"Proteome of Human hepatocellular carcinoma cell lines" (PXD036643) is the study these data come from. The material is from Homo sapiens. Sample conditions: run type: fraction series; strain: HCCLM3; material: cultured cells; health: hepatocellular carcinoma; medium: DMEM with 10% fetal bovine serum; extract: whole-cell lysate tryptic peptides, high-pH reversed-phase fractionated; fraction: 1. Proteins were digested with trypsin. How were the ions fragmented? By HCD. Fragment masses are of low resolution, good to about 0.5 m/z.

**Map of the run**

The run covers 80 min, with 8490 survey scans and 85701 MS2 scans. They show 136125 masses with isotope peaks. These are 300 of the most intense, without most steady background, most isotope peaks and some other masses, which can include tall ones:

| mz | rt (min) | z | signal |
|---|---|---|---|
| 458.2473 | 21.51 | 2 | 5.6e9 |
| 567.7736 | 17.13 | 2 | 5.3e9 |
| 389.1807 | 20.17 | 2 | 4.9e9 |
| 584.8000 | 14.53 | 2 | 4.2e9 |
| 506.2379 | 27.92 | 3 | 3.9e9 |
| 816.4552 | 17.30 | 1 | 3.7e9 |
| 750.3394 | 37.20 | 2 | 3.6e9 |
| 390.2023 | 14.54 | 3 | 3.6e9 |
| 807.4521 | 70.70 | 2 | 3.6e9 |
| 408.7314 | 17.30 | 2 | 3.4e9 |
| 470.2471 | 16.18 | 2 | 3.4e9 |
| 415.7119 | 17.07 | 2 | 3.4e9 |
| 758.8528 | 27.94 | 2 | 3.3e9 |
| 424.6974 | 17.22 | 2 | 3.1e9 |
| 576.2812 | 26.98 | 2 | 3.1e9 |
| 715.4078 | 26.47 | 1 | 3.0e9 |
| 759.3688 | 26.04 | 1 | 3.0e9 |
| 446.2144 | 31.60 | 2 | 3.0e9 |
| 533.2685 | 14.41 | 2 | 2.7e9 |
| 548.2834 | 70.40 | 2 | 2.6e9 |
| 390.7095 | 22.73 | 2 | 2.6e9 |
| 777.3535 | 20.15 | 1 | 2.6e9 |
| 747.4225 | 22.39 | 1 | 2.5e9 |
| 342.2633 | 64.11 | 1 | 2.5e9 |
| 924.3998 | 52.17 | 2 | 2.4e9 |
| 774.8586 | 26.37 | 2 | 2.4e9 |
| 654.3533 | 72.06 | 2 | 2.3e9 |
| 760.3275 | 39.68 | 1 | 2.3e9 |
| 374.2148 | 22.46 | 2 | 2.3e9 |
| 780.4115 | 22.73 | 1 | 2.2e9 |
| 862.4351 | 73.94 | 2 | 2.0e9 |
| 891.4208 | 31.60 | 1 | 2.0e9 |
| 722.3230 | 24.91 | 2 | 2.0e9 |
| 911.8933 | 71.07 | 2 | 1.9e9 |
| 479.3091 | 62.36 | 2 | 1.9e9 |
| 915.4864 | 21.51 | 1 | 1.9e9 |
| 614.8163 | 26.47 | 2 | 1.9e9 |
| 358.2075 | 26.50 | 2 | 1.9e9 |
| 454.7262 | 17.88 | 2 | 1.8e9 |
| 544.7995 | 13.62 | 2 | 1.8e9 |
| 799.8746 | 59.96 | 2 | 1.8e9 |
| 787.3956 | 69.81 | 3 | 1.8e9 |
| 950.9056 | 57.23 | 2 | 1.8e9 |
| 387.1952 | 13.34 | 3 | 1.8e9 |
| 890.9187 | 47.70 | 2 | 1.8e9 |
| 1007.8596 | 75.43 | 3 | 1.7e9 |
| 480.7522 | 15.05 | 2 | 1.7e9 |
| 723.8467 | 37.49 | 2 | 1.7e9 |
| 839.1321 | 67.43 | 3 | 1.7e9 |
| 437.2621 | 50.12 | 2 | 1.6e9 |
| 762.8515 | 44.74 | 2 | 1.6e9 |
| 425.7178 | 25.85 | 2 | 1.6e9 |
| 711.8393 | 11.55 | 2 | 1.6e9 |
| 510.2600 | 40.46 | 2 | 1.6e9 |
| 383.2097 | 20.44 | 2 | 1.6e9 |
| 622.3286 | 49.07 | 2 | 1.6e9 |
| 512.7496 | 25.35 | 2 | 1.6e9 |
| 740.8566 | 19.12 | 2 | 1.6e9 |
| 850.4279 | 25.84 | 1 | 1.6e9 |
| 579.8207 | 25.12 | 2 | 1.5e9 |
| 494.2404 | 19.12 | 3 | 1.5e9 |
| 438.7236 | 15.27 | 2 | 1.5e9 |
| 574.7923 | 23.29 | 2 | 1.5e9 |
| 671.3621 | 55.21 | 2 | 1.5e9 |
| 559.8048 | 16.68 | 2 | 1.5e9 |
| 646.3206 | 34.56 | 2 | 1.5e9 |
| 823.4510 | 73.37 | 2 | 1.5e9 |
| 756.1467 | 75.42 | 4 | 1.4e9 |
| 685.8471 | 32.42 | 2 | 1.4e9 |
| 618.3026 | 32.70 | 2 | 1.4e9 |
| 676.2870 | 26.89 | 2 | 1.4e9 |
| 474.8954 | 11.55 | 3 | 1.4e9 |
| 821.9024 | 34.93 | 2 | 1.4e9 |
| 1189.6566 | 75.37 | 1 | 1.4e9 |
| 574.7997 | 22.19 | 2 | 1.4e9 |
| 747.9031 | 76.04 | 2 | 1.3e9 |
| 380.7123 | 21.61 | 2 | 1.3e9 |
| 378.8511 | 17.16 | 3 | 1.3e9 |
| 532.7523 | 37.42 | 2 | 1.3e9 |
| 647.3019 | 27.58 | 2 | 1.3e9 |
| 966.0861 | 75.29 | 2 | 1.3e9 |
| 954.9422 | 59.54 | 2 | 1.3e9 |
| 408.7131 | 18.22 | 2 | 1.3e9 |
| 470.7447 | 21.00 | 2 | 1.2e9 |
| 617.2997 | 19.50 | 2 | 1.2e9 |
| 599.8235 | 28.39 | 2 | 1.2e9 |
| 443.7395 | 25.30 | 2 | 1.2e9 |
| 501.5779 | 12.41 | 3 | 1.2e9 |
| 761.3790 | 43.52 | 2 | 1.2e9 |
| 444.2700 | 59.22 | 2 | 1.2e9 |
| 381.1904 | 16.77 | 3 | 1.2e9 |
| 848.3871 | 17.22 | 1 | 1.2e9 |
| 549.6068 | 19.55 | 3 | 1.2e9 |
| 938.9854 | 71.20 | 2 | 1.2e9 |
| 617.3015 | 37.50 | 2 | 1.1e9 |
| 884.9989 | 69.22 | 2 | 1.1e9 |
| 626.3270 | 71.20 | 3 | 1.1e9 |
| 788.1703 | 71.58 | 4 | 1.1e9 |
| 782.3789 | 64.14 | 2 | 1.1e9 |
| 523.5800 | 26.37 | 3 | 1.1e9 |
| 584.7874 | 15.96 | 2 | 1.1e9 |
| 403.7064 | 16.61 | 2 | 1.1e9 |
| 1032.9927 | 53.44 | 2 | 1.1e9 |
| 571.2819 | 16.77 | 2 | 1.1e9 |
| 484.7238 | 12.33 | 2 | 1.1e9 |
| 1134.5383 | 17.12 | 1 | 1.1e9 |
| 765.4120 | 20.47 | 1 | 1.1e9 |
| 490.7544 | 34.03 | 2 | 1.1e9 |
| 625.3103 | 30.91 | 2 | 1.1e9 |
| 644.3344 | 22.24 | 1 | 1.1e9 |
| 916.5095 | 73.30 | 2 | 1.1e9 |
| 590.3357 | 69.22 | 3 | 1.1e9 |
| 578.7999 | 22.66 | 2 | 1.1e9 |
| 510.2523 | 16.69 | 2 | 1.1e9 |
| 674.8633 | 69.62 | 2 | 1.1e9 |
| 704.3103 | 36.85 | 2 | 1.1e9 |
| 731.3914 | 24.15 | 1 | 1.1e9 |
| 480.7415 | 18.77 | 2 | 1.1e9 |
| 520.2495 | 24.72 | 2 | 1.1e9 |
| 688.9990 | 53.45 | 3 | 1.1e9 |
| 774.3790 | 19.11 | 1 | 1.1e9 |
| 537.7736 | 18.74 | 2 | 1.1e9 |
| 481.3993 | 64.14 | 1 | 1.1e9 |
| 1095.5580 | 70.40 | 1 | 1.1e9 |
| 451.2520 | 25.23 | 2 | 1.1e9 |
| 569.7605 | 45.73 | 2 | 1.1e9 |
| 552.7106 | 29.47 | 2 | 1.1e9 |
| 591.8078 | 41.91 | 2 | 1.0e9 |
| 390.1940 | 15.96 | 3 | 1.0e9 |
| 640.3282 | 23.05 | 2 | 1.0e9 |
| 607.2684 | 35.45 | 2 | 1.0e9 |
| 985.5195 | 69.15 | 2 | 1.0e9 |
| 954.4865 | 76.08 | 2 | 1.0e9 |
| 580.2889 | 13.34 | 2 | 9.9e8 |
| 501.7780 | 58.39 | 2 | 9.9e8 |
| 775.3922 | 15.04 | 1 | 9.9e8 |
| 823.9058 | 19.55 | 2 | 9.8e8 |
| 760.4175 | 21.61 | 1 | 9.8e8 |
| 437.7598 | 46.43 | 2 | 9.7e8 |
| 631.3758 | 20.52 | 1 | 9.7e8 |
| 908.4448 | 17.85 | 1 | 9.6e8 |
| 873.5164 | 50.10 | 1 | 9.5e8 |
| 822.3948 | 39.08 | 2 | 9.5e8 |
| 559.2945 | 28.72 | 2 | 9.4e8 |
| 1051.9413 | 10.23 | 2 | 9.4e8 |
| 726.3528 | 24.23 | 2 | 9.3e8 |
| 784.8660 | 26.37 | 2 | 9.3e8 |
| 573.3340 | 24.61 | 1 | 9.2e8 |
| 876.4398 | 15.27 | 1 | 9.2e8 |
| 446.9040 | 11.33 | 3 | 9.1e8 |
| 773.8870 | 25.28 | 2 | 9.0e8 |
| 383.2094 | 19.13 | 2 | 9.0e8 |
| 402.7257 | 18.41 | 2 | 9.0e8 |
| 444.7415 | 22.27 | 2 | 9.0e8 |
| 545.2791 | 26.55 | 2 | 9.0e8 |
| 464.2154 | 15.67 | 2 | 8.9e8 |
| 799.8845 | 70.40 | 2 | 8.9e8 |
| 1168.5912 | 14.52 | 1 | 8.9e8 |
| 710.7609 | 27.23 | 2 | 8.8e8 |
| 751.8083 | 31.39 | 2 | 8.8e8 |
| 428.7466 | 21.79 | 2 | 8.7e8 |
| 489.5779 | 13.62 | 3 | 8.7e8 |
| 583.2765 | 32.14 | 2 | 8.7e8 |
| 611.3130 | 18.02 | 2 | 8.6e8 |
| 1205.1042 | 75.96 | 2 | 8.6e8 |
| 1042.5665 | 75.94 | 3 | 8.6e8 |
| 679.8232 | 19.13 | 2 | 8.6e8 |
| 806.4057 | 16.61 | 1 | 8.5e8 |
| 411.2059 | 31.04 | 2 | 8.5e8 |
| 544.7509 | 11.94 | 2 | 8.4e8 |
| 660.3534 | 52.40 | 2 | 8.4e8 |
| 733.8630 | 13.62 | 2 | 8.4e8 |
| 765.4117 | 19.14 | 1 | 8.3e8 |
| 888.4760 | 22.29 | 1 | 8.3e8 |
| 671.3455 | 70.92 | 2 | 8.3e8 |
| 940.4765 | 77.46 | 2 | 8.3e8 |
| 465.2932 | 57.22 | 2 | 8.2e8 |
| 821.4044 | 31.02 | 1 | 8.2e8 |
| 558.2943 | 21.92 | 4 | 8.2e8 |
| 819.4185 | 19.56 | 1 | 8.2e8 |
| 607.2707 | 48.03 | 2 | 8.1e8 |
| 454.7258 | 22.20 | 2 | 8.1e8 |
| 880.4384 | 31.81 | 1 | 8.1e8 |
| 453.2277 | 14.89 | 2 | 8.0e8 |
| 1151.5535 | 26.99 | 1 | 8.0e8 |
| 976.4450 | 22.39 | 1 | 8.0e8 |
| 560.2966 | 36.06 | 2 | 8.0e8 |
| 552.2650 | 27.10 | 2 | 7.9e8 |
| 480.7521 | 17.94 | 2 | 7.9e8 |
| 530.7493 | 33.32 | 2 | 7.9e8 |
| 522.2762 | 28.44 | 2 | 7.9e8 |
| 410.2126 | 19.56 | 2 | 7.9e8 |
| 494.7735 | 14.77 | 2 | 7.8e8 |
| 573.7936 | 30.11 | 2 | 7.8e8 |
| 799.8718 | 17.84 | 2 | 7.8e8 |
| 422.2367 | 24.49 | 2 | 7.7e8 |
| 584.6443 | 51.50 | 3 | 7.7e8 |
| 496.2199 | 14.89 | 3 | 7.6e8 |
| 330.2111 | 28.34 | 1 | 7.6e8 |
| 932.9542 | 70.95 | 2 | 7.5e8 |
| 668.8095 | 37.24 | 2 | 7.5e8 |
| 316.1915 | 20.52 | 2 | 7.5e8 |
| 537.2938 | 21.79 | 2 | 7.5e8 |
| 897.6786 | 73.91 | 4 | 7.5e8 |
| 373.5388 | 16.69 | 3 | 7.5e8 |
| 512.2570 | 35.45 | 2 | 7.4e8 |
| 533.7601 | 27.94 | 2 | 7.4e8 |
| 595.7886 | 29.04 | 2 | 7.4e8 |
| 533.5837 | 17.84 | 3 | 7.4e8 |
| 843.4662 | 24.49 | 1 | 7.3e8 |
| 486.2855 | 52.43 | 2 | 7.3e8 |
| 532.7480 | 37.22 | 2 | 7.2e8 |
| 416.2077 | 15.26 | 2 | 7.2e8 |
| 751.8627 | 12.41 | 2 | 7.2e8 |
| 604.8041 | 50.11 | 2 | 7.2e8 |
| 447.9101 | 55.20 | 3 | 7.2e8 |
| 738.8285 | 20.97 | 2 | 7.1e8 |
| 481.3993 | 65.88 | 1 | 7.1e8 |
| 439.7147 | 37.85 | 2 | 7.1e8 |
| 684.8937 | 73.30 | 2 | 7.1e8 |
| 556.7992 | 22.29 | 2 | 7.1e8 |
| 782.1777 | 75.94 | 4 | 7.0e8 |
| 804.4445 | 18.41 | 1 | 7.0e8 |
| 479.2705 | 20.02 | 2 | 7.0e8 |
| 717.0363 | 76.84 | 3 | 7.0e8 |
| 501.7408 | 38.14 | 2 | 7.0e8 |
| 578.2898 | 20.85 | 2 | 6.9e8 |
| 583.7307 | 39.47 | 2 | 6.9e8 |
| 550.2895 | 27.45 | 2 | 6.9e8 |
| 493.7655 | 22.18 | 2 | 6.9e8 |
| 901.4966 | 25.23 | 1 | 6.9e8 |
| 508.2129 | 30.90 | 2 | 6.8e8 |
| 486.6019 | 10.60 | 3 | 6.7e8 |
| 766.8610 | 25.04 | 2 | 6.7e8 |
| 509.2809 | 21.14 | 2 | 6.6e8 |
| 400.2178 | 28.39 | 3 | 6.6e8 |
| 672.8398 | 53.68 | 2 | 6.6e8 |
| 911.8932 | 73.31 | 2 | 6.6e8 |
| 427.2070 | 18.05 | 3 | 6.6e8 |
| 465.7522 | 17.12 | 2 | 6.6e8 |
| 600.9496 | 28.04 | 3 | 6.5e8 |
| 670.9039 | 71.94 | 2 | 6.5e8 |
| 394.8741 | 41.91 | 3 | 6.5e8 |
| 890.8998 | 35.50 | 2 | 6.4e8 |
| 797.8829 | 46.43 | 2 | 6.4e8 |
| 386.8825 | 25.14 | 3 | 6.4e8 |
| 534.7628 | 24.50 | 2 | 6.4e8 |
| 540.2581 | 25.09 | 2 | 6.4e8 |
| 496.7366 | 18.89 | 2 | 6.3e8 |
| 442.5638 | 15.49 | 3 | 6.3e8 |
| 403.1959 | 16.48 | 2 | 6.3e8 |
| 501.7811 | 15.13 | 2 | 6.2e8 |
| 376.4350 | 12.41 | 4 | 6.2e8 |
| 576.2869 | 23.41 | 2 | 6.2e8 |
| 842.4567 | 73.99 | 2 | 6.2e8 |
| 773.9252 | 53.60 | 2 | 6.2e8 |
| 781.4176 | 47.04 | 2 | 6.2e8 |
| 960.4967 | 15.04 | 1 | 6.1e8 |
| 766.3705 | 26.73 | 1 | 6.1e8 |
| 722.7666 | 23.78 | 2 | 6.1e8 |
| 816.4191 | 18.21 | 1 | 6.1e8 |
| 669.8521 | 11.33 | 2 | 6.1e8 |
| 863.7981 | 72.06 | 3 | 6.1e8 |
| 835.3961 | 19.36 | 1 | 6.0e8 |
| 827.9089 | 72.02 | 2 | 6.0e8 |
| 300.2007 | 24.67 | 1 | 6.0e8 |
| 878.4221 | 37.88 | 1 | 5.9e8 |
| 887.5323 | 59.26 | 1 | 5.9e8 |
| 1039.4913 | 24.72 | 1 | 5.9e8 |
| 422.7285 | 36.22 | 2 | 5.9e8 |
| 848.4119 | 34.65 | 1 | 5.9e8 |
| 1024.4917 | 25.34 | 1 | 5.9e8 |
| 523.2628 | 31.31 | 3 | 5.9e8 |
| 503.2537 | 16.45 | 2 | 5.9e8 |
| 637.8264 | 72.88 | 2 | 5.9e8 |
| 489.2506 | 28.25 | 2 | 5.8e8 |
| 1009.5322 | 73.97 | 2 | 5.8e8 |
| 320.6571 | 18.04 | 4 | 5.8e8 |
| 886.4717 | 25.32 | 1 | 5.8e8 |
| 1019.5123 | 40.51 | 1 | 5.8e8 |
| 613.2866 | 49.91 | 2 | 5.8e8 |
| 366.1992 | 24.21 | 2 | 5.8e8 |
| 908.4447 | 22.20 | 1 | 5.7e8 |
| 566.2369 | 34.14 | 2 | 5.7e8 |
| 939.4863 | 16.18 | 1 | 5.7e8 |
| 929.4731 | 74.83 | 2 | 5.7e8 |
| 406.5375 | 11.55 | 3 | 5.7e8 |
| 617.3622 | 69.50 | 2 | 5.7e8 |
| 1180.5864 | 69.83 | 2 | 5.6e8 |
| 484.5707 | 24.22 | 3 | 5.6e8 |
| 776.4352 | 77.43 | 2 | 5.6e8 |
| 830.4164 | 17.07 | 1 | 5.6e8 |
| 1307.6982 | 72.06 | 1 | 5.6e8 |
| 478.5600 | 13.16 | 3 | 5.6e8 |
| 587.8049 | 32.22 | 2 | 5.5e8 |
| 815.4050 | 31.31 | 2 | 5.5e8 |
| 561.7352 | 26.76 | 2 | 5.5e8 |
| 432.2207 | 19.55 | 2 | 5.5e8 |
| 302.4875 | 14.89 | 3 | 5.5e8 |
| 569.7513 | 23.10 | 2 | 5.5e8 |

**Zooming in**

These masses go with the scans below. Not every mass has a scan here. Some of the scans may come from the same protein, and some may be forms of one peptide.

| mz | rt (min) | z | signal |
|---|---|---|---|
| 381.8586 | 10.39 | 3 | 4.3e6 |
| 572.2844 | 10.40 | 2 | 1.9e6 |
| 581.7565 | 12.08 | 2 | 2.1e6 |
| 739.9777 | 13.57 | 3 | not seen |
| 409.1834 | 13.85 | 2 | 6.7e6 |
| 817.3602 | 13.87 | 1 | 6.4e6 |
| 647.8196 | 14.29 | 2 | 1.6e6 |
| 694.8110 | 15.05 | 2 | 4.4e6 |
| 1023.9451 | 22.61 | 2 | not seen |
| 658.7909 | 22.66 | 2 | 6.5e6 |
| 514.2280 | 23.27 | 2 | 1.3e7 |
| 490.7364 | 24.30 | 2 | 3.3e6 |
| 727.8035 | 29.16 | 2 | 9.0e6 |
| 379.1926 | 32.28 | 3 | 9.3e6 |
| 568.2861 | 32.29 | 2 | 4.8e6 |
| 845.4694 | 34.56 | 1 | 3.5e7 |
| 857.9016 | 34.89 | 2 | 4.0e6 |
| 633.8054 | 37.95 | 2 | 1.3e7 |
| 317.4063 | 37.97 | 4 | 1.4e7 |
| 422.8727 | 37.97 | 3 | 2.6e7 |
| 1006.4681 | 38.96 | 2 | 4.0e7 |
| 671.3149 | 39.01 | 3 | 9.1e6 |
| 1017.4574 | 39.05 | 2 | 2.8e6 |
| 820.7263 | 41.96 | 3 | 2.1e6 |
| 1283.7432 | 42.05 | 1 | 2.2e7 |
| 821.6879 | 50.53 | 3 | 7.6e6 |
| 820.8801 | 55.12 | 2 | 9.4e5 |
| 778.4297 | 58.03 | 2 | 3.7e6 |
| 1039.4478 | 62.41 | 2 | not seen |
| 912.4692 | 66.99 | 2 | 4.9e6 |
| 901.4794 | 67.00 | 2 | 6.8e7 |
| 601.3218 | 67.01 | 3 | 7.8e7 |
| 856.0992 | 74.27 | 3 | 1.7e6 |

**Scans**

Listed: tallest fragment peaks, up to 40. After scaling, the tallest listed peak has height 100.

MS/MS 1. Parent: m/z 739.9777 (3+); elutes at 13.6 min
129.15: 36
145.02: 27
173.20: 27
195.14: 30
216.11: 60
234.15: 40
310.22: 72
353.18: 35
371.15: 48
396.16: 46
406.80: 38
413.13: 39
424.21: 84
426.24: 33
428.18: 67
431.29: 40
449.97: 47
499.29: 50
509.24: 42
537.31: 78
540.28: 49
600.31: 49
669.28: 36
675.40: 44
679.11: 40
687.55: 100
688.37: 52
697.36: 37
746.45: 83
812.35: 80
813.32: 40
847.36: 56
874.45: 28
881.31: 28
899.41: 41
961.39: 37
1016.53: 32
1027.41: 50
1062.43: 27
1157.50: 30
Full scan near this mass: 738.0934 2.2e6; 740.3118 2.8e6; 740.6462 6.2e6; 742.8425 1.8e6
Assignments: 234.15 [y2 +SK] | 371.15 [y3 +H] | 428.18 [y4 +G] | 499.29 [y5 +A] | 600.31 [y6 +T] | 687.55 [y7 +S] | 847.36 [y8 +C(+57.02)] | 961.39 [y9 +N] | 1062.43 [y10 +T] | 145.02 [b2 +SG] | 216.11 [b3 +A] | 424.21 [b5 +AH] | 537.31 [b6 +L] | 697.36 [b7 +C(+57.02)] | 812.35 [b8 +D] | 406.80 [b8^2] | 899.41 [b9 +S] | 1027.41 [b10 +Q] | 129.15 [y1-H2O] | 881.31 [b9-H2O] | 688.37 [y7 isotope] | 813.32 [b8 isotope]
Interpretation: SGAAHLC(+57.02)DSQETNC(+57.02)STAGHSK, confident
Source protein: Ubiquitin carboxyl-terminal hydrolase 36 (USP36, Q9P275)

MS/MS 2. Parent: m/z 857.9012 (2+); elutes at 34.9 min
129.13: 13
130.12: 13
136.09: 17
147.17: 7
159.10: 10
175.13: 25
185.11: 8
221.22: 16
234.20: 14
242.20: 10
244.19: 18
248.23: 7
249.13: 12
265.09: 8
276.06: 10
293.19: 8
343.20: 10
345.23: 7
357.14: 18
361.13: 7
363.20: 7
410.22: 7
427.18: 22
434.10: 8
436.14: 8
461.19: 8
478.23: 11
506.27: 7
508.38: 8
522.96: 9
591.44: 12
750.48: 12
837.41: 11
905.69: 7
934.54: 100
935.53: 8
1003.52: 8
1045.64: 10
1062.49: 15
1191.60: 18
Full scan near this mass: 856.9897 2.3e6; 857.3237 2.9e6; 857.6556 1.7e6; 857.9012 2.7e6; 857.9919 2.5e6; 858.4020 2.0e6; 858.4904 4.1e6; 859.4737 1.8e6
Assignments: 175.13 [y1 +R] | 427.18 [y3 +HD] | 750.48 [y6 +PLI] | 837.41 [y7 +S] | 934.54 [y8 +P] | 1191.60 [y10 +EQ] | 361.13 [b4] | 1045.64 [y9-NH3] | 522.96 [y9-H2O^2] | 185.11 [b2-H2O] | 242.20 [b3-H2O] | 343.20 [b4-H2O] | 506.27 [b5-H2O] | 1062.49 [b10 or y9] | 136.09 [immonium Y] | 935.53 [y8 isotope]
Interpretation: DSGTYEQPSPLIHDR, confident
Source protein: Platelet endothelial aggregation receptor 1 (PEAR1, Q5VY43)

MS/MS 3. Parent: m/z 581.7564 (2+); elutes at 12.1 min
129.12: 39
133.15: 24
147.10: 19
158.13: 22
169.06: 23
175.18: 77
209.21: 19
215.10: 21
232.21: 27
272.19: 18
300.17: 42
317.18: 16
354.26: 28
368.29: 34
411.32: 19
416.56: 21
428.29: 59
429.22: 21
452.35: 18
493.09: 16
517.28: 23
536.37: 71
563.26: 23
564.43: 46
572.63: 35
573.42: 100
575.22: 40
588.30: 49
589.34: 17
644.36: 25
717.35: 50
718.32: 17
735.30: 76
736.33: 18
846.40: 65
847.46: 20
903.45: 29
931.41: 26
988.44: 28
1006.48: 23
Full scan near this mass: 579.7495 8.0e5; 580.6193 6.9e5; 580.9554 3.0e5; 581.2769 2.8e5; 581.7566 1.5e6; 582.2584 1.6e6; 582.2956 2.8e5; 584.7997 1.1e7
Assignments: 175.18 [y1 +R] | 232.21 [y2 +G] | 428.29 [y4 +PV] | 588.30 [y5 +C(+57.02)] | 717.35 [y6 +E] | 846.40 [y7 +E] | 317.18 [b2 +C(+57.02)R] | 575.22 [b4 +EE] | 735.30 [b5 +C(+57.02)] | 368.29 [b5^2] | 931.41 [b7 +PV] | 988.44 [b8 +G] | 158.13 [y1-NH3] | 215.10 [y2-NH3] | 411.32 [y4-NH3] | 300.17 [b2-NH3] | 133.15 [a1] | 903.45 [a7] | 572.63 [parent-H2O^2] | 589.34 [y5 isotope] | 718.32 [y6 isotope] | 736.33 [b5 isotope] | 847.46 [y7 isotope]
Interpretation: C(+57.02)REEC(+57.02)PVGR, confident
Source protein: Platelet endothelial aggregation receptor 1 (PEAR1, Q5VY43)

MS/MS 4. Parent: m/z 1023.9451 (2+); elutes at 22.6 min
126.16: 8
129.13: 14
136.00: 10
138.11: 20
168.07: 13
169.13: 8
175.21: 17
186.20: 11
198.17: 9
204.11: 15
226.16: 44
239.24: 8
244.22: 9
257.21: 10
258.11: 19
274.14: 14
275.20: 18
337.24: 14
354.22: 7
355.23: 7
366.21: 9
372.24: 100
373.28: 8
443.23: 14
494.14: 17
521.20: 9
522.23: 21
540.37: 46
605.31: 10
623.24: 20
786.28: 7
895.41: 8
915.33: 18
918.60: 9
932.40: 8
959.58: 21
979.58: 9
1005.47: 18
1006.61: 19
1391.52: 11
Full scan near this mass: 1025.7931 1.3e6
Assignments: 275.20 [y2 +QK] | 372.24 [y3 +P] | 443.23 [y4 +A] | 540.37 [y5 +P] | 186.20 [b2 +QG] | 932.40 [b8] | 129.13 [y1-H2O] | 257.21 [y2-H2O] | 258.11 [y2-NH3] | 354.22 [y3-H2O] | 355.23 [y3-NH3] | 168.07 [b2-H2O] | 521.20 [b5-H2O] | 522.23 [b5-NH3] | 623.24 [b6-NH3] | 786.28 [b7-NH3] | 915.33 [b8-NH3] | 1391.52 [b13-NH3] | 136.00 [immonium Y] | 373.28 [y3 isotope]
Interpretation: QGSEHTYESC(+57.02)GDGVPAPQK, fairly confident
Source protein: Ubiquitin carboxyl-terminal hydrolase 36 (USP36, Q9P275)

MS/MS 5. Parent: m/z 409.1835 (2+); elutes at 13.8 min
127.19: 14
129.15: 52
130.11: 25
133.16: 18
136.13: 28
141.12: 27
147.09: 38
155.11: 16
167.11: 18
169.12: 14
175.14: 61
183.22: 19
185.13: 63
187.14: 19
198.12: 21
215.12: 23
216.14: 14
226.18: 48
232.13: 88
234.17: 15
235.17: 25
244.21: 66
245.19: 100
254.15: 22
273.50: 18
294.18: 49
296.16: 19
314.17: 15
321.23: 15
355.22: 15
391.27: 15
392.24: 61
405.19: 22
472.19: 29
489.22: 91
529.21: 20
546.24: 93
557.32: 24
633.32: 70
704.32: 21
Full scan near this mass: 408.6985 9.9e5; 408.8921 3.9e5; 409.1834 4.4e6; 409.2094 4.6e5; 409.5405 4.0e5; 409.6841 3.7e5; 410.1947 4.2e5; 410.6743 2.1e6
Assignments: 175.14 [y1 +R] | 392.24 [y3 +GC(+57.02)] | 489.22 [y4 +P] | 245.19 [y4^2] | 546.24 [y5 +G] | 633.32 [y6 +S] | 704.32 [y7 +A] | 185.13 [b2 +(+42.01)-AA] | 472.19 [y4-NH3] | 529.21 [y5-NH3] | 167.11 [b2-H2O] | 254.15 [b3-H2O] | 244.21 [a3]
Interpretation: (+42.01)-AASGPGC(+57.02)R, confident
Source protein: Rhomboid domain-containing protein 2 (RHBDD2, Q6NTF9)

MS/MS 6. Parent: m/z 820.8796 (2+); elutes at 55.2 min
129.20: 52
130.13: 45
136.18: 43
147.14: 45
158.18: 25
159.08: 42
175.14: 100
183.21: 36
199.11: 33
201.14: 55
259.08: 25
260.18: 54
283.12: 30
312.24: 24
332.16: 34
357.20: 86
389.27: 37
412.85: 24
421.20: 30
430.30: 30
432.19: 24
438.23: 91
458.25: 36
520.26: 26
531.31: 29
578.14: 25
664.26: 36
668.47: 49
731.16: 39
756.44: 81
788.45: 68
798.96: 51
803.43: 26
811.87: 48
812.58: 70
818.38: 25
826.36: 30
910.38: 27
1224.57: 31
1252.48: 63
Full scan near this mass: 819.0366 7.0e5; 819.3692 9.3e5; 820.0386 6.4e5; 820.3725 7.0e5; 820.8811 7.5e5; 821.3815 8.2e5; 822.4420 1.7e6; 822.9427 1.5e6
Assignments: 175.14 [y1 +R] | 389.27 [y3 +IT] | 756.44 [y14^2] | 201.14 [b2 +EA] | 332.16 [b3 +M] | 910.38 [b8] | 1252.48 [b12] | 158.18 [y1-NH3] | 259.08 [y2-NH3] | 531.31 [a5] | 811.87 [parent-H2O^2]
Interpretation: EAMVQAEEAAAEITR with a sodium ion in place of a proton (+21.982 Da) (unlocalised), fairly confident
Source protein: Nucleolar protein 56 (NOP56, O00567)

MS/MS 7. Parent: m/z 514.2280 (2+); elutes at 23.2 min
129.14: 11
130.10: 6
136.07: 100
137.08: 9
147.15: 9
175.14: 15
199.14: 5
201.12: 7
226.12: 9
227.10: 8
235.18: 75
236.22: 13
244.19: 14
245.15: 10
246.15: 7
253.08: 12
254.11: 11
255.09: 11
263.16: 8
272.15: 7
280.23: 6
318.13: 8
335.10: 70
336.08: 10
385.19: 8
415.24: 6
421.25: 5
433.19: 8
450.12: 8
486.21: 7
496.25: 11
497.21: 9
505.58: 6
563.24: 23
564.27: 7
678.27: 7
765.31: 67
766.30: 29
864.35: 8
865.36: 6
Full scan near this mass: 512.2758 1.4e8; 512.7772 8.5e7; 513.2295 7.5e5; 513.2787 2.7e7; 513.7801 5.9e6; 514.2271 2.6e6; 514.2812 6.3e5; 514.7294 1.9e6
Assignments: 175.14 [y1 +R] | 335.10 [y2 +C(+57.02)] | 450.12 [y3 +D] | 563.24 [y4 +I] | 678.27 [y5 +D] | 765.31 [y6 +S] | 864.35 [y7 +V] | 263.16 [b2 +YV] | 318.13 [y2-NH3] | 235.18 [a2] | 564.27 [y4 isotope] | 766.30 [y6 isotope]
Interpretation: YVSDIDC(+57.02)R, confident
Source protein: Glutamate--cysteine ligase catalytic subunit (GCLC, P48506)

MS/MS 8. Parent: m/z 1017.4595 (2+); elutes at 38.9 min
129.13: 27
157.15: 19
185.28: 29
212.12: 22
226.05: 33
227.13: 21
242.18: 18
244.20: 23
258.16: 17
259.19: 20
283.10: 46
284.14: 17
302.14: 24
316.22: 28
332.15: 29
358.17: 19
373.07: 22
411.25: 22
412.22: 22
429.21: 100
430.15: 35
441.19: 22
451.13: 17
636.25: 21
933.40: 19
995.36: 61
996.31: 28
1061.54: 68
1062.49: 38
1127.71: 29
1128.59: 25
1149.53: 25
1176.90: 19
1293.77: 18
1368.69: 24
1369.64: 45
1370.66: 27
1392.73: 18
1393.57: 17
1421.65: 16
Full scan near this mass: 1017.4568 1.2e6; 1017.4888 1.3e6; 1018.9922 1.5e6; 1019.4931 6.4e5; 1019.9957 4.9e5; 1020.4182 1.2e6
Assignments: nothing assigned
Interpretation: not identified

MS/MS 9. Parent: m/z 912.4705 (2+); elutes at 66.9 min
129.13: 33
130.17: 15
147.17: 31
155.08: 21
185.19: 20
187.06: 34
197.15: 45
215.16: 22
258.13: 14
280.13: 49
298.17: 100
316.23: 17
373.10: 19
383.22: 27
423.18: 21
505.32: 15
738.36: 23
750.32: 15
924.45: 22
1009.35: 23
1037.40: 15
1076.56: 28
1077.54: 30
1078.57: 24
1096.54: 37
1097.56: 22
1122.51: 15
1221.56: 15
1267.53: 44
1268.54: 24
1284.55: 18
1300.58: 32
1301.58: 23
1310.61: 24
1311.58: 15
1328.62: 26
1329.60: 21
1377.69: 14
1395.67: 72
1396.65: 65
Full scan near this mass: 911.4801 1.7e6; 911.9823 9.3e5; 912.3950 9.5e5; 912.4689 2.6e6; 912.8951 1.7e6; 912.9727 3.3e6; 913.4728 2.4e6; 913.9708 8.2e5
Assignments: 147.17 [y1 +K] | 1395.67 [y12] | 215.16 [b2 +LT] | 316.23 [b3 +T] | 750.32 [b7] | 1328.62 [b12] | 129.13 [y1-H2O] | 1377.69 [y12-H2O] | 197.15 [b2-H2O] | 298.17 [b3-H2O] | 1096.54 [b10-H2O] | 1310.61 [b12-H2O] | 187.06 [a2] | 1097.56 [b10-H2O isotope] | 1311.58 [b12-H2O isotope] | 1329.60 [b12 isotope] | 1396.65 [y12 isotope]
Interpretation: LTTLPSDFC(+57.02)GLTHLVK plus a sodium ion in place of a proton (+21.982 Da), site not determined, tentative
Source protein: Leucine-rich repeat-containing protein 59 (LRRC59, Q96AG4), if the peptide is right

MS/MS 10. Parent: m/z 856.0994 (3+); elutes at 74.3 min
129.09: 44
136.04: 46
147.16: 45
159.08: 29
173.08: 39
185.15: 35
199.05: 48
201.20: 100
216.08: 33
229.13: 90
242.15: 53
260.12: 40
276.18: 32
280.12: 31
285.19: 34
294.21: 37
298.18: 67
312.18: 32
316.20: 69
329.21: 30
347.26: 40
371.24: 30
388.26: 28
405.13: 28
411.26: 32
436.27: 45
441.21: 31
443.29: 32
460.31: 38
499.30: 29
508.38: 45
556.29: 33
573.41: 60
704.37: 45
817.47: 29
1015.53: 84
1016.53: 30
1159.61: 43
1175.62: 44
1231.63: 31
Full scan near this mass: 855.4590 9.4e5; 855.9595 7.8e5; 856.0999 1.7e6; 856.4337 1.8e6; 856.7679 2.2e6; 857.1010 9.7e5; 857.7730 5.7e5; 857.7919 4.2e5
Assignments: 147.16 [y1 +K] | 260.12 [y2 +L] | 347.26 [y3 +S] | 460.31 [y4 +L] | 573.41 [y5 +L] | 817.47 [y7 +IM] | 1015.53 [y9 +PT] | 508.38 [y9^2] | 1159.61 [y11 +GS] | 229.13 [b2 +VE] | 316.20 [b3 +S] | 129.09 [y1-H2O] | 242.15 [y2-H2O] | 329.21 [y3-H2O] | 499.30 [y9-H2O^2] | 298.18 [b3-H2O] | 411.26 [b4-H2O] | 201.20 [a2] | 704.37 [y6 or b12^2] | 1016.53 [y9 isotope]
Interpretation: VESIQC(+57.02)FQNTEAGSPTIMLLSLK, confident
Source protein: Helicase-like transcription factor (HLTF, Q14527)

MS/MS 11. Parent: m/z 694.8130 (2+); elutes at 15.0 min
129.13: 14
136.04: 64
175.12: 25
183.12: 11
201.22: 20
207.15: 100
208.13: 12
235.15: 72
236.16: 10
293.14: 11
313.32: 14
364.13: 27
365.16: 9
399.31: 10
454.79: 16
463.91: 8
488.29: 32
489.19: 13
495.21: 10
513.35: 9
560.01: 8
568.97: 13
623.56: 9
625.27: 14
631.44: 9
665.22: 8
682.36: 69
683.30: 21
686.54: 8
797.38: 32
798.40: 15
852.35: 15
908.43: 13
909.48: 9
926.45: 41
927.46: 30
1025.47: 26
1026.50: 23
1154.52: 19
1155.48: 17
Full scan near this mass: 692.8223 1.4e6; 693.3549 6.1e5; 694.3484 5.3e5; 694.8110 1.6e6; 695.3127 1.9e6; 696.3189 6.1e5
Assignments: 175.12 [y1 +R] | 488.29 [y4 +GQQ] | 625.27 [y5 +H] | 682.36 [y6 +G] | 797.38 [y7 +D] | 399.31 [y7^2] | 926.45 [y8 +E] | 463.91 [y8^2] | 1025.47 [y9 +V] | 513.35 [y9^2] | 1154.52 [y10 +E] | 235.15 [b2 +AY] | 364.13 [b3 +E] | 665.22 [y6-NH3] | 908.43 [y8-H2O] | 454.79 [y8-H2O^2] | 207.15 [a2] | 136.04 [immonium Y] | 365.16 [b3 isotope] | 489.19 [y4 isotope] | 683.30 [y6 isotope] | 798.40 [y7 isotope] | 909.48 [y8-H2O isotope] | 927.46 [y8 isotope] | 1155.48 [y10 isotope]
Interpretation: AYEVEDGHGQQR, confident
Source protein: Adenylate cyclase type 7 (ADCY7, P51828)

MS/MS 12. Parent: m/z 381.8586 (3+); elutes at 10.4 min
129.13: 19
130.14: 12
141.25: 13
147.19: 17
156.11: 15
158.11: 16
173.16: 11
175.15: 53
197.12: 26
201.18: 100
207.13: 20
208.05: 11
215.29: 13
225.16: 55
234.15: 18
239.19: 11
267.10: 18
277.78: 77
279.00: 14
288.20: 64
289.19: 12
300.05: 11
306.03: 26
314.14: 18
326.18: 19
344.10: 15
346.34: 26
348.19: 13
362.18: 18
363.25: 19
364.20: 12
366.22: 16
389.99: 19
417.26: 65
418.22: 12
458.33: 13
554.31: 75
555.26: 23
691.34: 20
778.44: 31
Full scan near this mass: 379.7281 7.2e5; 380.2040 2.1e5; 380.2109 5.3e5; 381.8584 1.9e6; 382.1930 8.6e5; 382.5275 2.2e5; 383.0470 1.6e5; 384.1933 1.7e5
Assignments: 175.15 [y1 +R] | 288.20 [y2 +L] | 417.26 [y3 +E] | 554.31 [y4 +H] | 277.78 [y4^2] | 691.34 [y5 +H] | 346.34 [y5^2] | 778.44 [y6 +S] | 389.99 [y6^2] | 458.33 [y7^2 +H] | 366.22 [b3 +DLH] | 158.11 [y1-NH3] | 348.19 [b3-H2O] | 201.18 [a2] | 418.22 [y3 isotope] | 555.26 [y4 isotope]
Interpretation: DLHSHHELR, confident
Source protein: Mothers against decapentaplegic homolog 3 (SMAD3, P84022)

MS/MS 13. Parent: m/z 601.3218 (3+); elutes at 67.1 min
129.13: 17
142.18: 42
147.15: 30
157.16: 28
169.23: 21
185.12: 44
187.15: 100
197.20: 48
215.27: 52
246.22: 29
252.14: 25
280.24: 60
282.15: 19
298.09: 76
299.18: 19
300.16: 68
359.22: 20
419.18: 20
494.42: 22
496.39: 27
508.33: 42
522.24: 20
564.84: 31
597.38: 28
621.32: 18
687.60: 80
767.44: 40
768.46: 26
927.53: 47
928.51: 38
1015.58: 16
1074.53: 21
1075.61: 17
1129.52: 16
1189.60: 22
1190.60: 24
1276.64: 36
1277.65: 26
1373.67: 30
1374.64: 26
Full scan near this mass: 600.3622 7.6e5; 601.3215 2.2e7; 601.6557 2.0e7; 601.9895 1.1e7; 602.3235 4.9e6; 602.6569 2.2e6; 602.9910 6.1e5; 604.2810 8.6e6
Assignments: 147.15 [y1 +K] | 246.22 [y2 +V] | 359.22 [y3 +L] | 496.39 [y4 +H] | 597.38 [y5 +T] | 767.44 [y7 +GL] | 927.53 [y8 +C(+57.02)] | 1189.60 [y10 +DF] | 1276.64 [y11 +S] | 1373.67 [y12 +P] | 687.60 [y12^2] | 129.13 [y1-H2O] | 197.20 [b2-H2O] | 508.33 [b5-H2O] | 187.15 [a2] | 215.27 [b2 or b4^2] | 1074.53 [y9 or b10-H2O] | 1277.65 [y11 isotope] | 1374.64 [y12 isotope]
Interpretation: LTTLPSDFC(+57.02)GLTHLVK, confident
Source protein: Leucine-rich repeat-containing protein 59 (LRRC59, Q96AG4)

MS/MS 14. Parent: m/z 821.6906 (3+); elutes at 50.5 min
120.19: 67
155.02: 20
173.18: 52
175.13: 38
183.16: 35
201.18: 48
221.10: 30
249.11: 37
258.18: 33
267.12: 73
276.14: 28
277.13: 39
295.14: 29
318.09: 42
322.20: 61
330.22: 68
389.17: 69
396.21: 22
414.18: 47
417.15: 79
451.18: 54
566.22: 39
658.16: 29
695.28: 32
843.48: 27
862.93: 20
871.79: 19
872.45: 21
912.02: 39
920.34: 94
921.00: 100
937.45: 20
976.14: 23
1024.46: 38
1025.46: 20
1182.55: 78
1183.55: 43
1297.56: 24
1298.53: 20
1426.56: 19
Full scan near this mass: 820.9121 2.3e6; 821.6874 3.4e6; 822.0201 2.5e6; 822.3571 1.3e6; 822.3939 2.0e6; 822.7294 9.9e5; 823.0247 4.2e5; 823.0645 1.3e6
Assignments: 175.13 [y1 +R] | 322.20 [y2 +F] | 451.18 [y3 +E] | 566.22 [y4 +D] | 695.28 [y5 +E] | 937.45 [y7 +NK] | 1024.46 [y8 +S] | 1182.55 [y10 +GT] | 1297.56 [y11 +N(+0.98)] | 1426.56 [y12 +E] | 843.48 [y15^2 +SGD] | 871.79 [y16^2 +G] | 920.34 [y17^2 +P] | 201.18 [b2 +VT] | 862.93 [y16-H2O^2] | 976.14 [y18-H2O^2] | 183.16 [b2-H2O] | 330.22 [b3-H2O] | 173.18 [a2] | 120.19 [immonium F] | 1025.46 [y8 isotope] | 1183.55 [y10 isotope] | 1298.53 [y11 isotope]
Interpretation: VTFFEPGSGDEN(+0.98)GTSNKEDEFR, fairly confident
Source protein: Double-stranded RNA-binding protein Staufen homolog 1 (STAU1, O95793)

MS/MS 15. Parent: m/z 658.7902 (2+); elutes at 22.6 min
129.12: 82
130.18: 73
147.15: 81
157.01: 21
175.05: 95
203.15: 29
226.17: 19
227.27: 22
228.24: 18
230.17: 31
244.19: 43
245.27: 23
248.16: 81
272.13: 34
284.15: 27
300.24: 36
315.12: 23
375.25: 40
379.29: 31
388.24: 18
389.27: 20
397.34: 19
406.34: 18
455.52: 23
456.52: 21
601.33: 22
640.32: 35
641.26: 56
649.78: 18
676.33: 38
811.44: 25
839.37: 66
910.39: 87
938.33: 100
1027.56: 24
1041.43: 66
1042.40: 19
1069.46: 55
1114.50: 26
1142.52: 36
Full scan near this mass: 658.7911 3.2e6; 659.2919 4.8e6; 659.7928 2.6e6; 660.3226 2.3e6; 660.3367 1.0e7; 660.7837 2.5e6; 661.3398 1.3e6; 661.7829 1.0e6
Assignments: 147.15 [y1 +K] | 248.16 [y2 +T] | 379.29 [y3 +M] | 641.26 [y5 +YV] | 1027.56 [y8 +DDR] | 1114.50 [y9 +S] | 601.33 [y10^2 +S] | 203.15 [b2 +DS] | 676.33 [b6] | 839.37 [b7 +Y] | 938.33 [b8 +V] | 1069.46 [b9 +M] | 129.12 [y1-H2O] | 230.17 [y2-H2O] | 272.13 [b3-H2O] | 175.05 [a2] | 649.78 [parent-H2O^2]
Interpretation: DSSDDRYVMTK, confident
Source protein: Zinc finger RNA-binding protein (ZFR, Q96KR1)

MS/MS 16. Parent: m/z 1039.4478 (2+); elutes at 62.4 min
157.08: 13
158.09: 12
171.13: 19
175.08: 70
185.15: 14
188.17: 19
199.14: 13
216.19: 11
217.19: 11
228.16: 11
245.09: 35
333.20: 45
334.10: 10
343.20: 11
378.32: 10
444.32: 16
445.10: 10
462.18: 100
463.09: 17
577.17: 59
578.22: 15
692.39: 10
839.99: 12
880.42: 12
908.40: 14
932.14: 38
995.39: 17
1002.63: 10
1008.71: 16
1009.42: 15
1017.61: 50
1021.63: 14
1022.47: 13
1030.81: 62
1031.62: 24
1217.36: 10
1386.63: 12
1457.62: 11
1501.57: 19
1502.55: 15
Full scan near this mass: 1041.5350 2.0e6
Assignments: 175.08 [y1 +R] | 333.20 [y3 +AS] | 462.18 [y4 +E] | 577.17 [y5 +D] | 692.39 [y6 +D] | 839.99 [y14^2] | 932.14 [y16^2 +PS] | 216.19 [b2 +NT] | 908.40 [b8] | 1009.42 [b9 +T] | 1386.63 [b12 +FTE] | 1501.57 [b13 +D] | 157.08 [y1-H2O] | 245.09 [y2-NH3] | 199.14 [b2-NH3] | 188.17 [a2] | 880.42 [a8] | 1030.81 [parent-H2O^2] | 463.09 [y4 isotope] | 578.22 [y5 isotope] | 1502.55 [b13 isotope]
Interpretation: NTPSPFIETFTEDDEASR with a sodium ion in place of a proton (+21.982 Da) (unlocalised), fairly confident
Source protein: Glutamate--cysteine ligase catalytic subunit (GCLC, P48506)

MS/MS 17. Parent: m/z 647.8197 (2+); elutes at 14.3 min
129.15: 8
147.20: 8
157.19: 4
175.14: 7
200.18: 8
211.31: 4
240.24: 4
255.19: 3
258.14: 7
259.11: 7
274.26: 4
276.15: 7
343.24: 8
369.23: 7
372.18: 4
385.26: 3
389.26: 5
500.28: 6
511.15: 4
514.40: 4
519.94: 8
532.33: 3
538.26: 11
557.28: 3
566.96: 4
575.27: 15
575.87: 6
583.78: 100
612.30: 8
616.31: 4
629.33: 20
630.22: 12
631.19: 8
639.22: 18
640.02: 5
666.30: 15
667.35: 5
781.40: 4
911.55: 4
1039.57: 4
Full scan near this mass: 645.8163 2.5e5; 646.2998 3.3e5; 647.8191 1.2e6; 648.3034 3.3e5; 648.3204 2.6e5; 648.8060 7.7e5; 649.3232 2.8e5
Assignments: nothing assigned
Interpretation: no reliable match

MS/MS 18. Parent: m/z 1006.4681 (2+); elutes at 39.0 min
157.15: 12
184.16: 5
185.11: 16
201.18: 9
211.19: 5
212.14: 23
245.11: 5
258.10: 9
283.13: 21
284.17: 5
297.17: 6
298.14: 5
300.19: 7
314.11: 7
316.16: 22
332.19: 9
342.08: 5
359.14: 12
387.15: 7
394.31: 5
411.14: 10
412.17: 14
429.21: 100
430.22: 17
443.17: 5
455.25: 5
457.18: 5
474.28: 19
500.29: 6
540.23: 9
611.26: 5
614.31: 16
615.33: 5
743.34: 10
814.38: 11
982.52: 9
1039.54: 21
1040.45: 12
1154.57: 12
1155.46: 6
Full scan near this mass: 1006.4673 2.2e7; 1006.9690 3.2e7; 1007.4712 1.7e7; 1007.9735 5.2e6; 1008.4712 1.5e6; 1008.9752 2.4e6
Assignments: 332.19 [y3 +GQK] | 614.31 [y6 +GQP] | 743.34 [y7 +E] | 814.38 [y8 +A] | 982.52 [y10 +PA] | 1039.54 [y11 +G] | 1154.57 [y12 +D] | 185.11 [b2 +LA] | 314.11 [b3 +E] | 500.29 [b5 +DA] | 258.10 [y2-NH3] | 540.23 [y5-NH3] | 297.17 [b3-NH3] | 411.14 [b4-H2O] | 157.15 [a2] | 412.17 [y4-NH3 or b4-NH3] | 429.21 [y4 or b4] | 615.33 [y6 isotope] | 1040.45 [y11 isotope] | 1155.46 [y12 isotope]
Interpretation: LAEDAPNFDGPAAEGQPGQK, confident
Source protein: Eukaryotic translation initiation factor 4 gamma 2 (EIF4G2, P78344)

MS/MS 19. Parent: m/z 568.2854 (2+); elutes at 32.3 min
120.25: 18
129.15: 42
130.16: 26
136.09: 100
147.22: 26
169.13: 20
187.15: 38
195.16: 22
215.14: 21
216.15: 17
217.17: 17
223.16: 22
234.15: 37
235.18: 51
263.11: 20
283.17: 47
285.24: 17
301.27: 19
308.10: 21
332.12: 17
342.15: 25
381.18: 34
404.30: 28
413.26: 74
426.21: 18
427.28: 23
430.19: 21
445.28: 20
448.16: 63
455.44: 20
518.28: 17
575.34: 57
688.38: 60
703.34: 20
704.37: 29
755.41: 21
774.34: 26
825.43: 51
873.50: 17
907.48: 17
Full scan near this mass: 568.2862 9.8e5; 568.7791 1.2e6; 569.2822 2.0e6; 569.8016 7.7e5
Assignments: 147.22 [y1 +K] | 234.15 [y2 +S] | 381.18 [y3 +F] | 518.28 [y4 +H] | 575.34 [y5 +G] | 688.38 [y6 +L] | 825.43 [y7 +H] | 413.26 [y7^2] | 448.16 [b3 +FYH] | 755.41 [b6 +LGH] | 129.15 [y1-H2O] | 430.19 [b3-H2O] | 283.17 [a2] | 136.09 [immonium Y]
Interpretation: FYHLGHFSK, confident
Source protein: Lysosomal acid glucosylceramidase (GBA1, P04062)

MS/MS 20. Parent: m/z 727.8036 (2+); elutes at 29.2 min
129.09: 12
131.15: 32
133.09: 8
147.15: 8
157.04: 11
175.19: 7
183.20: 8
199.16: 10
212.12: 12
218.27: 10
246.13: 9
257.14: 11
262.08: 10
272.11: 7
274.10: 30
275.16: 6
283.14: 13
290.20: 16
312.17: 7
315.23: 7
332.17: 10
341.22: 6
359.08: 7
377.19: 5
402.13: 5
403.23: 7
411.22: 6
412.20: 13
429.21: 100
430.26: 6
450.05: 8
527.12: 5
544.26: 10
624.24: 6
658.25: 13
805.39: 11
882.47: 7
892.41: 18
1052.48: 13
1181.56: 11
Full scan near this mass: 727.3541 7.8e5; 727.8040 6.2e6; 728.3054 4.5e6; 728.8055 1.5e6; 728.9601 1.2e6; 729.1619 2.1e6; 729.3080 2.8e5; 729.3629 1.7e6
Assignments: 147.15 [y1 +K] | 218.27 [y2 +A] | 332.17 [y3 +N] | 429.21 [y4 +P] | 544.26 [y5 +D] | 658.25 [y6 +N] | 805.39 [y7 +F] | 892.41 [y8 +S] | 1052.48 [y9 +C(+57.02)] | 1181.56 [y10 +E] | 274.10 [b2 +LC(+57.02)] | 129.09 [y1-H2O] | 315.23 [y3-NH3] | 411.22 [y4-H2O] | 412.20 [y4-NH3] | 246.13 [a2] | 430.26 [y4 isotope]
Interpretation: LC(+57.02)EC(+57.02)SFNDPNAK, confident
Source protein: Zinc finger RNA-binding protein (ZFR, Q96KR1)

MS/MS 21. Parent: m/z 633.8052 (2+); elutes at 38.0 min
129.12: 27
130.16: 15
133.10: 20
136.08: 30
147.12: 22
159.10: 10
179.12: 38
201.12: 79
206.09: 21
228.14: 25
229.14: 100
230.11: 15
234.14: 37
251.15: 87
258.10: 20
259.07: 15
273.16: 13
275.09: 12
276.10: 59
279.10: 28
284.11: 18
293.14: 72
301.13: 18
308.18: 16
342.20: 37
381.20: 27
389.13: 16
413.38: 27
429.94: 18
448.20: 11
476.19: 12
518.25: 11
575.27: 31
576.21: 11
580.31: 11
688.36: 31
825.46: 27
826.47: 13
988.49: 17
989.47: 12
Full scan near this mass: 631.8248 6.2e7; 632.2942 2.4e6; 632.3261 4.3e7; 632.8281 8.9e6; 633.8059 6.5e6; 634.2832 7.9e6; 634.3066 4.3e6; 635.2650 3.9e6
Relative to scan 19, this peptide measures about 131.04 Da heavier. The peaks in common include scan 19's y1, y2, y3, y4, y5, y6, y7 and y7^2.
Assignments: 147.12 [y1 +K] | 234.14 [y2 +S] | 381.20 [y3 +F] | 518.25 [y4 +H] | 575.27 [y5 +G] | 688.36 [y6 +L] | 825.46 [y7 +H] | 413.38 [y7^2] | 988.49 [y8 +Y] | 279.10 [b2 +MF] | 129.12 [y1-H2O] | 251.15 [a2] | 136.08 [immonium Y] | 576.21 [y5 isotope] | 826.47 [y7 isotope] | 989.47 [y8 isotope]
Interpretation: MFYHLGHFSK, confident
Source protein: Lysosomal acid glucosylceramidase (GBA1, P04062)

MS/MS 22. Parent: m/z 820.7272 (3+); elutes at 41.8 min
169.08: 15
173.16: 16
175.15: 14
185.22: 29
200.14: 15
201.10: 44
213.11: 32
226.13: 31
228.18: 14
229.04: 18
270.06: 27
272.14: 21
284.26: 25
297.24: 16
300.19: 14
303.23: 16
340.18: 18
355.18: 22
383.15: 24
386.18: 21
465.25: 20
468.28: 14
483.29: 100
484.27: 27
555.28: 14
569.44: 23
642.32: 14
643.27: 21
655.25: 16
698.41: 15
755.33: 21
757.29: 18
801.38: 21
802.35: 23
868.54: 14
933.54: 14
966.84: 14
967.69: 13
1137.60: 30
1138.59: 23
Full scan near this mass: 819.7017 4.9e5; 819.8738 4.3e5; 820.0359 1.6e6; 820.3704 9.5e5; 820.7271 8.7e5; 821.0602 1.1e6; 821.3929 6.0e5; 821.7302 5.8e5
Assignments: 386.18 [y4] | 483.29 [y5 +P] | 698.41 [y7 +SQ] | 755.33 [y8 +G] | 868.54 [y9 +L] | 1137.60 [y12 +PGD] | 569.44 [y12^2] | 801.38 [y18^2] | 201.10 [b2 +AE] | 200.14 [y2-H2O] | 272.14 [y3-NH3] | 465.25 [y5-H2O] | 173.16 [a2] | 484.27 [y5 isotope] | 1138.59 [y12 isotope]
Interpretation: AEEPMATEPAPAGAPGDLGSQPPAAK, fairly confident
Source protein: Clustered mitochondria protein homolog (CLUH, O75153)

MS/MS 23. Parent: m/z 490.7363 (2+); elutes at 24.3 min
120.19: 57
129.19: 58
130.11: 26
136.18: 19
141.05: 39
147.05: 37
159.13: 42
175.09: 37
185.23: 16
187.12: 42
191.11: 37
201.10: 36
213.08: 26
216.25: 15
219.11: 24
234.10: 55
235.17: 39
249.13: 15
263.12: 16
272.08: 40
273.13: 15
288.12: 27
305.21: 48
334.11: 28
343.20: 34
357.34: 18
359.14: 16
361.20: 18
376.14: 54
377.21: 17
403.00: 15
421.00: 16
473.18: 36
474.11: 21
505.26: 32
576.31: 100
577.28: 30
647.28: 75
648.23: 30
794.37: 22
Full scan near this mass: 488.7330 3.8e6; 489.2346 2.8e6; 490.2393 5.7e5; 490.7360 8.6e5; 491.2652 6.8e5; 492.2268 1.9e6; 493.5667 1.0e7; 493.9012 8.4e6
Assignments: 147.05 [y1 +K] | 234.10 [y2 +S] | 305.21 [y3 +A] | 376.14 [y4 +A] | 505.26 [y5 +E] | 576.31 [y6 +A] | 647.28 [y7 +A] | 794.37 [y8 +F] | 187.12 [b2 +AD] | 334.11 [b3 +F] | 288.12 [y3-NH3] | 359.14 [y4-NH3] | 159.13 [a2] | 120.19 [immonium F] | 377.21 [y4 isotope] | 577.28 [y6 isotope] | 648.23 [y7 isotope]
Interpretation: ADFAAEAASK, confident
Source protein: Ubiquitin-associated and SH3 domain-containing protein B (UBASH3B, Q8TF42)

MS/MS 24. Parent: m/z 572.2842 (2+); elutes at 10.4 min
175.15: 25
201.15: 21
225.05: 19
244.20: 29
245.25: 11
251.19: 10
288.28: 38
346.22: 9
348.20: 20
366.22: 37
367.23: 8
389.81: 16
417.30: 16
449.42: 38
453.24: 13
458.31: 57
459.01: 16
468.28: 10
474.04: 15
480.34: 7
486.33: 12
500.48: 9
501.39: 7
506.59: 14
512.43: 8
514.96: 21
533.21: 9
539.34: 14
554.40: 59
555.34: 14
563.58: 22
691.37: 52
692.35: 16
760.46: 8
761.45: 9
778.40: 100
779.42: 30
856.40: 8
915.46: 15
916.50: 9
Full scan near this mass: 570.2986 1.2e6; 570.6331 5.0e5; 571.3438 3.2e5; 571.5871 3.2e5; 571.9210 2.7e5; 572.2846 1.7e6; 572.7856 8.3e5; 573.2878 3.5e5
The same neutral mass as scan 12, at another charge and at about the same time. The peaks in common include that scan's y2, y3, y4, y5, y5^2, y6, y6^2 and y7^2.
Assignments: 175.15 [y1 +R] | 288.28 [y2 +L] | 417.30 [y3 +E] | 554.40 [y4 +H] | 691.37 [y5 +H] | 346.22 [y5^2] | 778.40 [y6 +S] | 389.81 [y6^2] | 915.46 [y7 +H] | 458.31 [y7^2] | 514.96 [y8^2 +L] | 366.22 [b3 +DLH] | 453.24 [b4 +S] | 856.40 [b7 +HHE] | 760.46 [y6-H2O] | 449.42 [y7-H2O^2] | 348.20 [b3-H2O] | 201.15 [a2] | 563.58 [parent-H2O^2] | 367.23 [b3 isotope] | 555.34 [y4 isotope] | 692.35 [y5 isotope] | 779.42 [y6 isotope] | 916.50 [y7 isotope]
Interpretation: DLHSHHELR, confident
Source protein: Mothers against decapentaplegic homolog 3 (SMAD3, P84022)

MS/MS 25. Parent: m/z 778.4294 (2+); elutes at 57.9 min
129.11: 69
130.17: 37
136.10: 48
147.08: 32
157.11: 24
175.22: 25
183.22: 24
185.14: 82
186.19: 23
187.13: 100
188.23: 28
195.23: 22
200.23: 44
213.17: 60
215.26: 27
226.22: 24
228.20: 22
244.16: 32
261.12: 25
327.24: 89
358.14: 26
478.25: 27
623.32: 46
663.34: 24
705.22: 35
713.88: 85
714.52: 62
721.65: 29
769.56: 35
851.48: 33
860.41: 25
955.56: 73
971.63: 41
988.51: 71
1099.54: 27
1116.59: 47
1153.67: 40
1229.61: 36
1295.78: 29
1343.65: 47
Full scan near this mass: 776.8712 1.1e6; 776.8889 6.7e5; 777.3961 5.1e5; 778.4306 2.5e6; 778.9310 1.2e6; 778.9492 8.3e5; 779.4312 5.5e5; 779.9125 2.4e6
Assignments: 147.08 [y1 +K] | 261.12 [y2 +N] | 851.48 [y7] | 988.51 [y8 +H] | 1116.59 [y9 +Q] | 1229.61 [y10 +L] | 1343.65 [y11 +N] | 213.17 [b2 +LV] | 327.24 [b3 +N] | 955.56 [b8] | 478.25 [b8^2] | 1295.78 [b11 +LLN] | 129.11 [y1-H2O] | 244.16 [y2-NH3] | 358.14 [y3-NH3] | 1099.54 [y9-NH3] | 663.34 [y11-H2O^2] | 195.23 [b2-H2O] | 185.14 [a2] | 769.56 [parent-H2O^2]
Interpretation: LVNLQHLDLLNNK plus a sodium ion in place of a proton (+21.982 Da), site not determined, fairly confident
Source protein: Leucine-rich repeat-containing protein 59 (LRRC59, Q96AG4)

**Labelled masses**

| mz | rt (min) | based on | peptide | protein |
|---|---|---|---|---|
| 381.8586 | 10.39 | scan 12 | DLHSHHELR | SMAD3 |
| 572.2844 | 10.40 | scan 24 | DLHSHHELR | SMAD3 |
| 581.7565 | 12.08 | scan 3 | C(+57.02)REEC(+57.02)PVGR | PEAR1 |
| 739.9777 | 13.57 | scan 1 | SGAAHLC(+57.02)DSQETNC(+57.02)STAGHSK | USP36 |
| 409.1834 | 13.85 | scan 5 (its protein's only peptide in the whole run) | (+42.01)-AASGPGC(+57.02)R | RHBDD2 (rests on one peptide) |
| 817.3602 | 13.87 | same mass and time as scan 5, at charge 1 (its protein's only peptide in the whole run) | (+42.01)-AASGPGC(+57.02)R | RHBDD2 (rests on one peptide) |
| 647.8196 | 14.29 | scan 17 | unlabelled | - |
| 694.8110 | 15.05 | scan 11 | AYEVEDGHGQQR | ADCY7 |
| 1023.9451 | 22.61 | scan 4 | QGSEHTYESC(+57.02)GDGVPAPQK | USP36 |
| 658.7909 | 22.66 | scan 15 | DSSDDRYVMTK | ZFR |
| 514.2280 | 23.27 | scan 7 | YVSDIDC(+57.02)R | GCLC |
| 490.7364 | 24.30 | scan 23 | ADFAAEAASK | UBASH3B |
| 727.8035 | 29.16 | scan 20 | LC(+57.02)EC(+57.02)SFNDPNAK | ZFR |
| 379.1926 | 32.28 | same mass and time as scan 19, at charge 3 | FYHLGHFSK | GBA1 |
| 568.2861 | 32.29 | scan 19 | FYHLGHFSK | GBA1 |
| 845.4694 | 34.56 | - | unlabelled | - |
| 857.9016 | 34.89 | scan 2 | DSGTYEQPSPLIHDR | PEAR1 |
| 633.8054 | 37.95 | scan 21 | MFYHLGHFSK | GBA1 |
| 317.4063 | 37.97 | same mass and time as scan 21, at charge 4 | MFYHLGHFSK | GBA1 |
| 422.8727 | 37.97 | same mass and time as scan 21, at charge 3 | MFYHLGHFSK | GBA1 |
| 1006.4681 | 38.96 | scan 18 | LAEDAPNFDGPAAEGQPGQK | EIF4G2 |
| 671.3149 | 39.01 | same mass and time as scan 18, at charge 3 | LAEDAPNFDGPAAEGQPGQK | EIF4G2 |
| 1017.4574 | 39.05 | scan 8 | unlabelled | - |
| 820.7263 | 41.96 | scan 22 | AEEPMATEPAPAGAPGDLGSQPPAAK | CLUH |
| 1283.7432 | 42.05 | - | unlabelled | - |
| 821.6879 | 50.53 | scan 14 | VTFFEPGSGDEN(+0.98)GTSNKEDEFR | STAU1 |
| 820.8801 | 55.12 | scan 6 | EAMVQAEEAAAEITR and a sodium ion in place of a proton (+21.982 Da), position not fixed by the fragments | NOP56 |
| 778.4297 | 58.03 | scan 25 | LVNLQHLDLLNNK plus a sodium ion in place of a proton (+21.982 Da), site not determined | LRRC59 |
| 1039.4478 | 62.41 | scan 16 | NTPSPFIETFTEDDEASR with a sodium ion in place of a proton (+21.982 Da) (unlocalised) | GCLC |
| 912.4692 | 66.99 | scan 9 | LTTLPSDFC(+57.02)GLTHLVK, carrying a sodium ion in place of a proton (+21.982 Da) at an undetermined site (only a guess) | LRRC59, if the peptide is right |
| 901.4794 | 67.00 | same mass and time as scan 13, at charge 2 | LTTLPSDFC(+57.02)GLTHLVK | LRRC59 |
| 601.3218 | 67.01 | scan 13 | LTTLPSDFC(+57.02)GLTHLVK | LRRC59 |
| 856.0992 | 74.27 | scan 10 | VESIQC(+57.02)FQNTEAGSPTIMLLSLK | HLTF |

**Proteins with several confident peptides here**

- Scans 1 and 4: 2 peptides of Ubiquitin carboxyl-terminal hydrolase 36 (USP36, Q9P275). These scans cover residues 84-102 and 632-652 of its 1123 residues.
- Scans 2 and 3: 2 peptides of Platelet endothelial aggregation receptor 1 (PEAR1, Q5VY43). These scans cover residues 302-310 and 975-989 of its 1037 residues.
- Scans 7 and 16: 2 peptides of Glutamate--cysteine ligase catalytic subunit (GCLC, P48506). These scans cover residues 212-229 and 289-296 of its 637 residues.
- Scans 13 and 25: 2 peptides of Leucine-rich repeat-containing protein 59 (LRRC59, Q96AG4). These scans cover residues 51-66 and 84-96 of its 307 residues. Scan 9 may belong here too.
- Scans 15 and 20: 2 peptides of Zinc finger RNA-binding protein (ZFR, Q96KR1). These scans cover residues 586-597 and 720-730 of its 1074 residues.
- Scans 19 and 21: 2 peptides of Lysosomal acid glucosylceramidase (GBA1, P04062). These scans cover residues 455-464 of its 536 residues.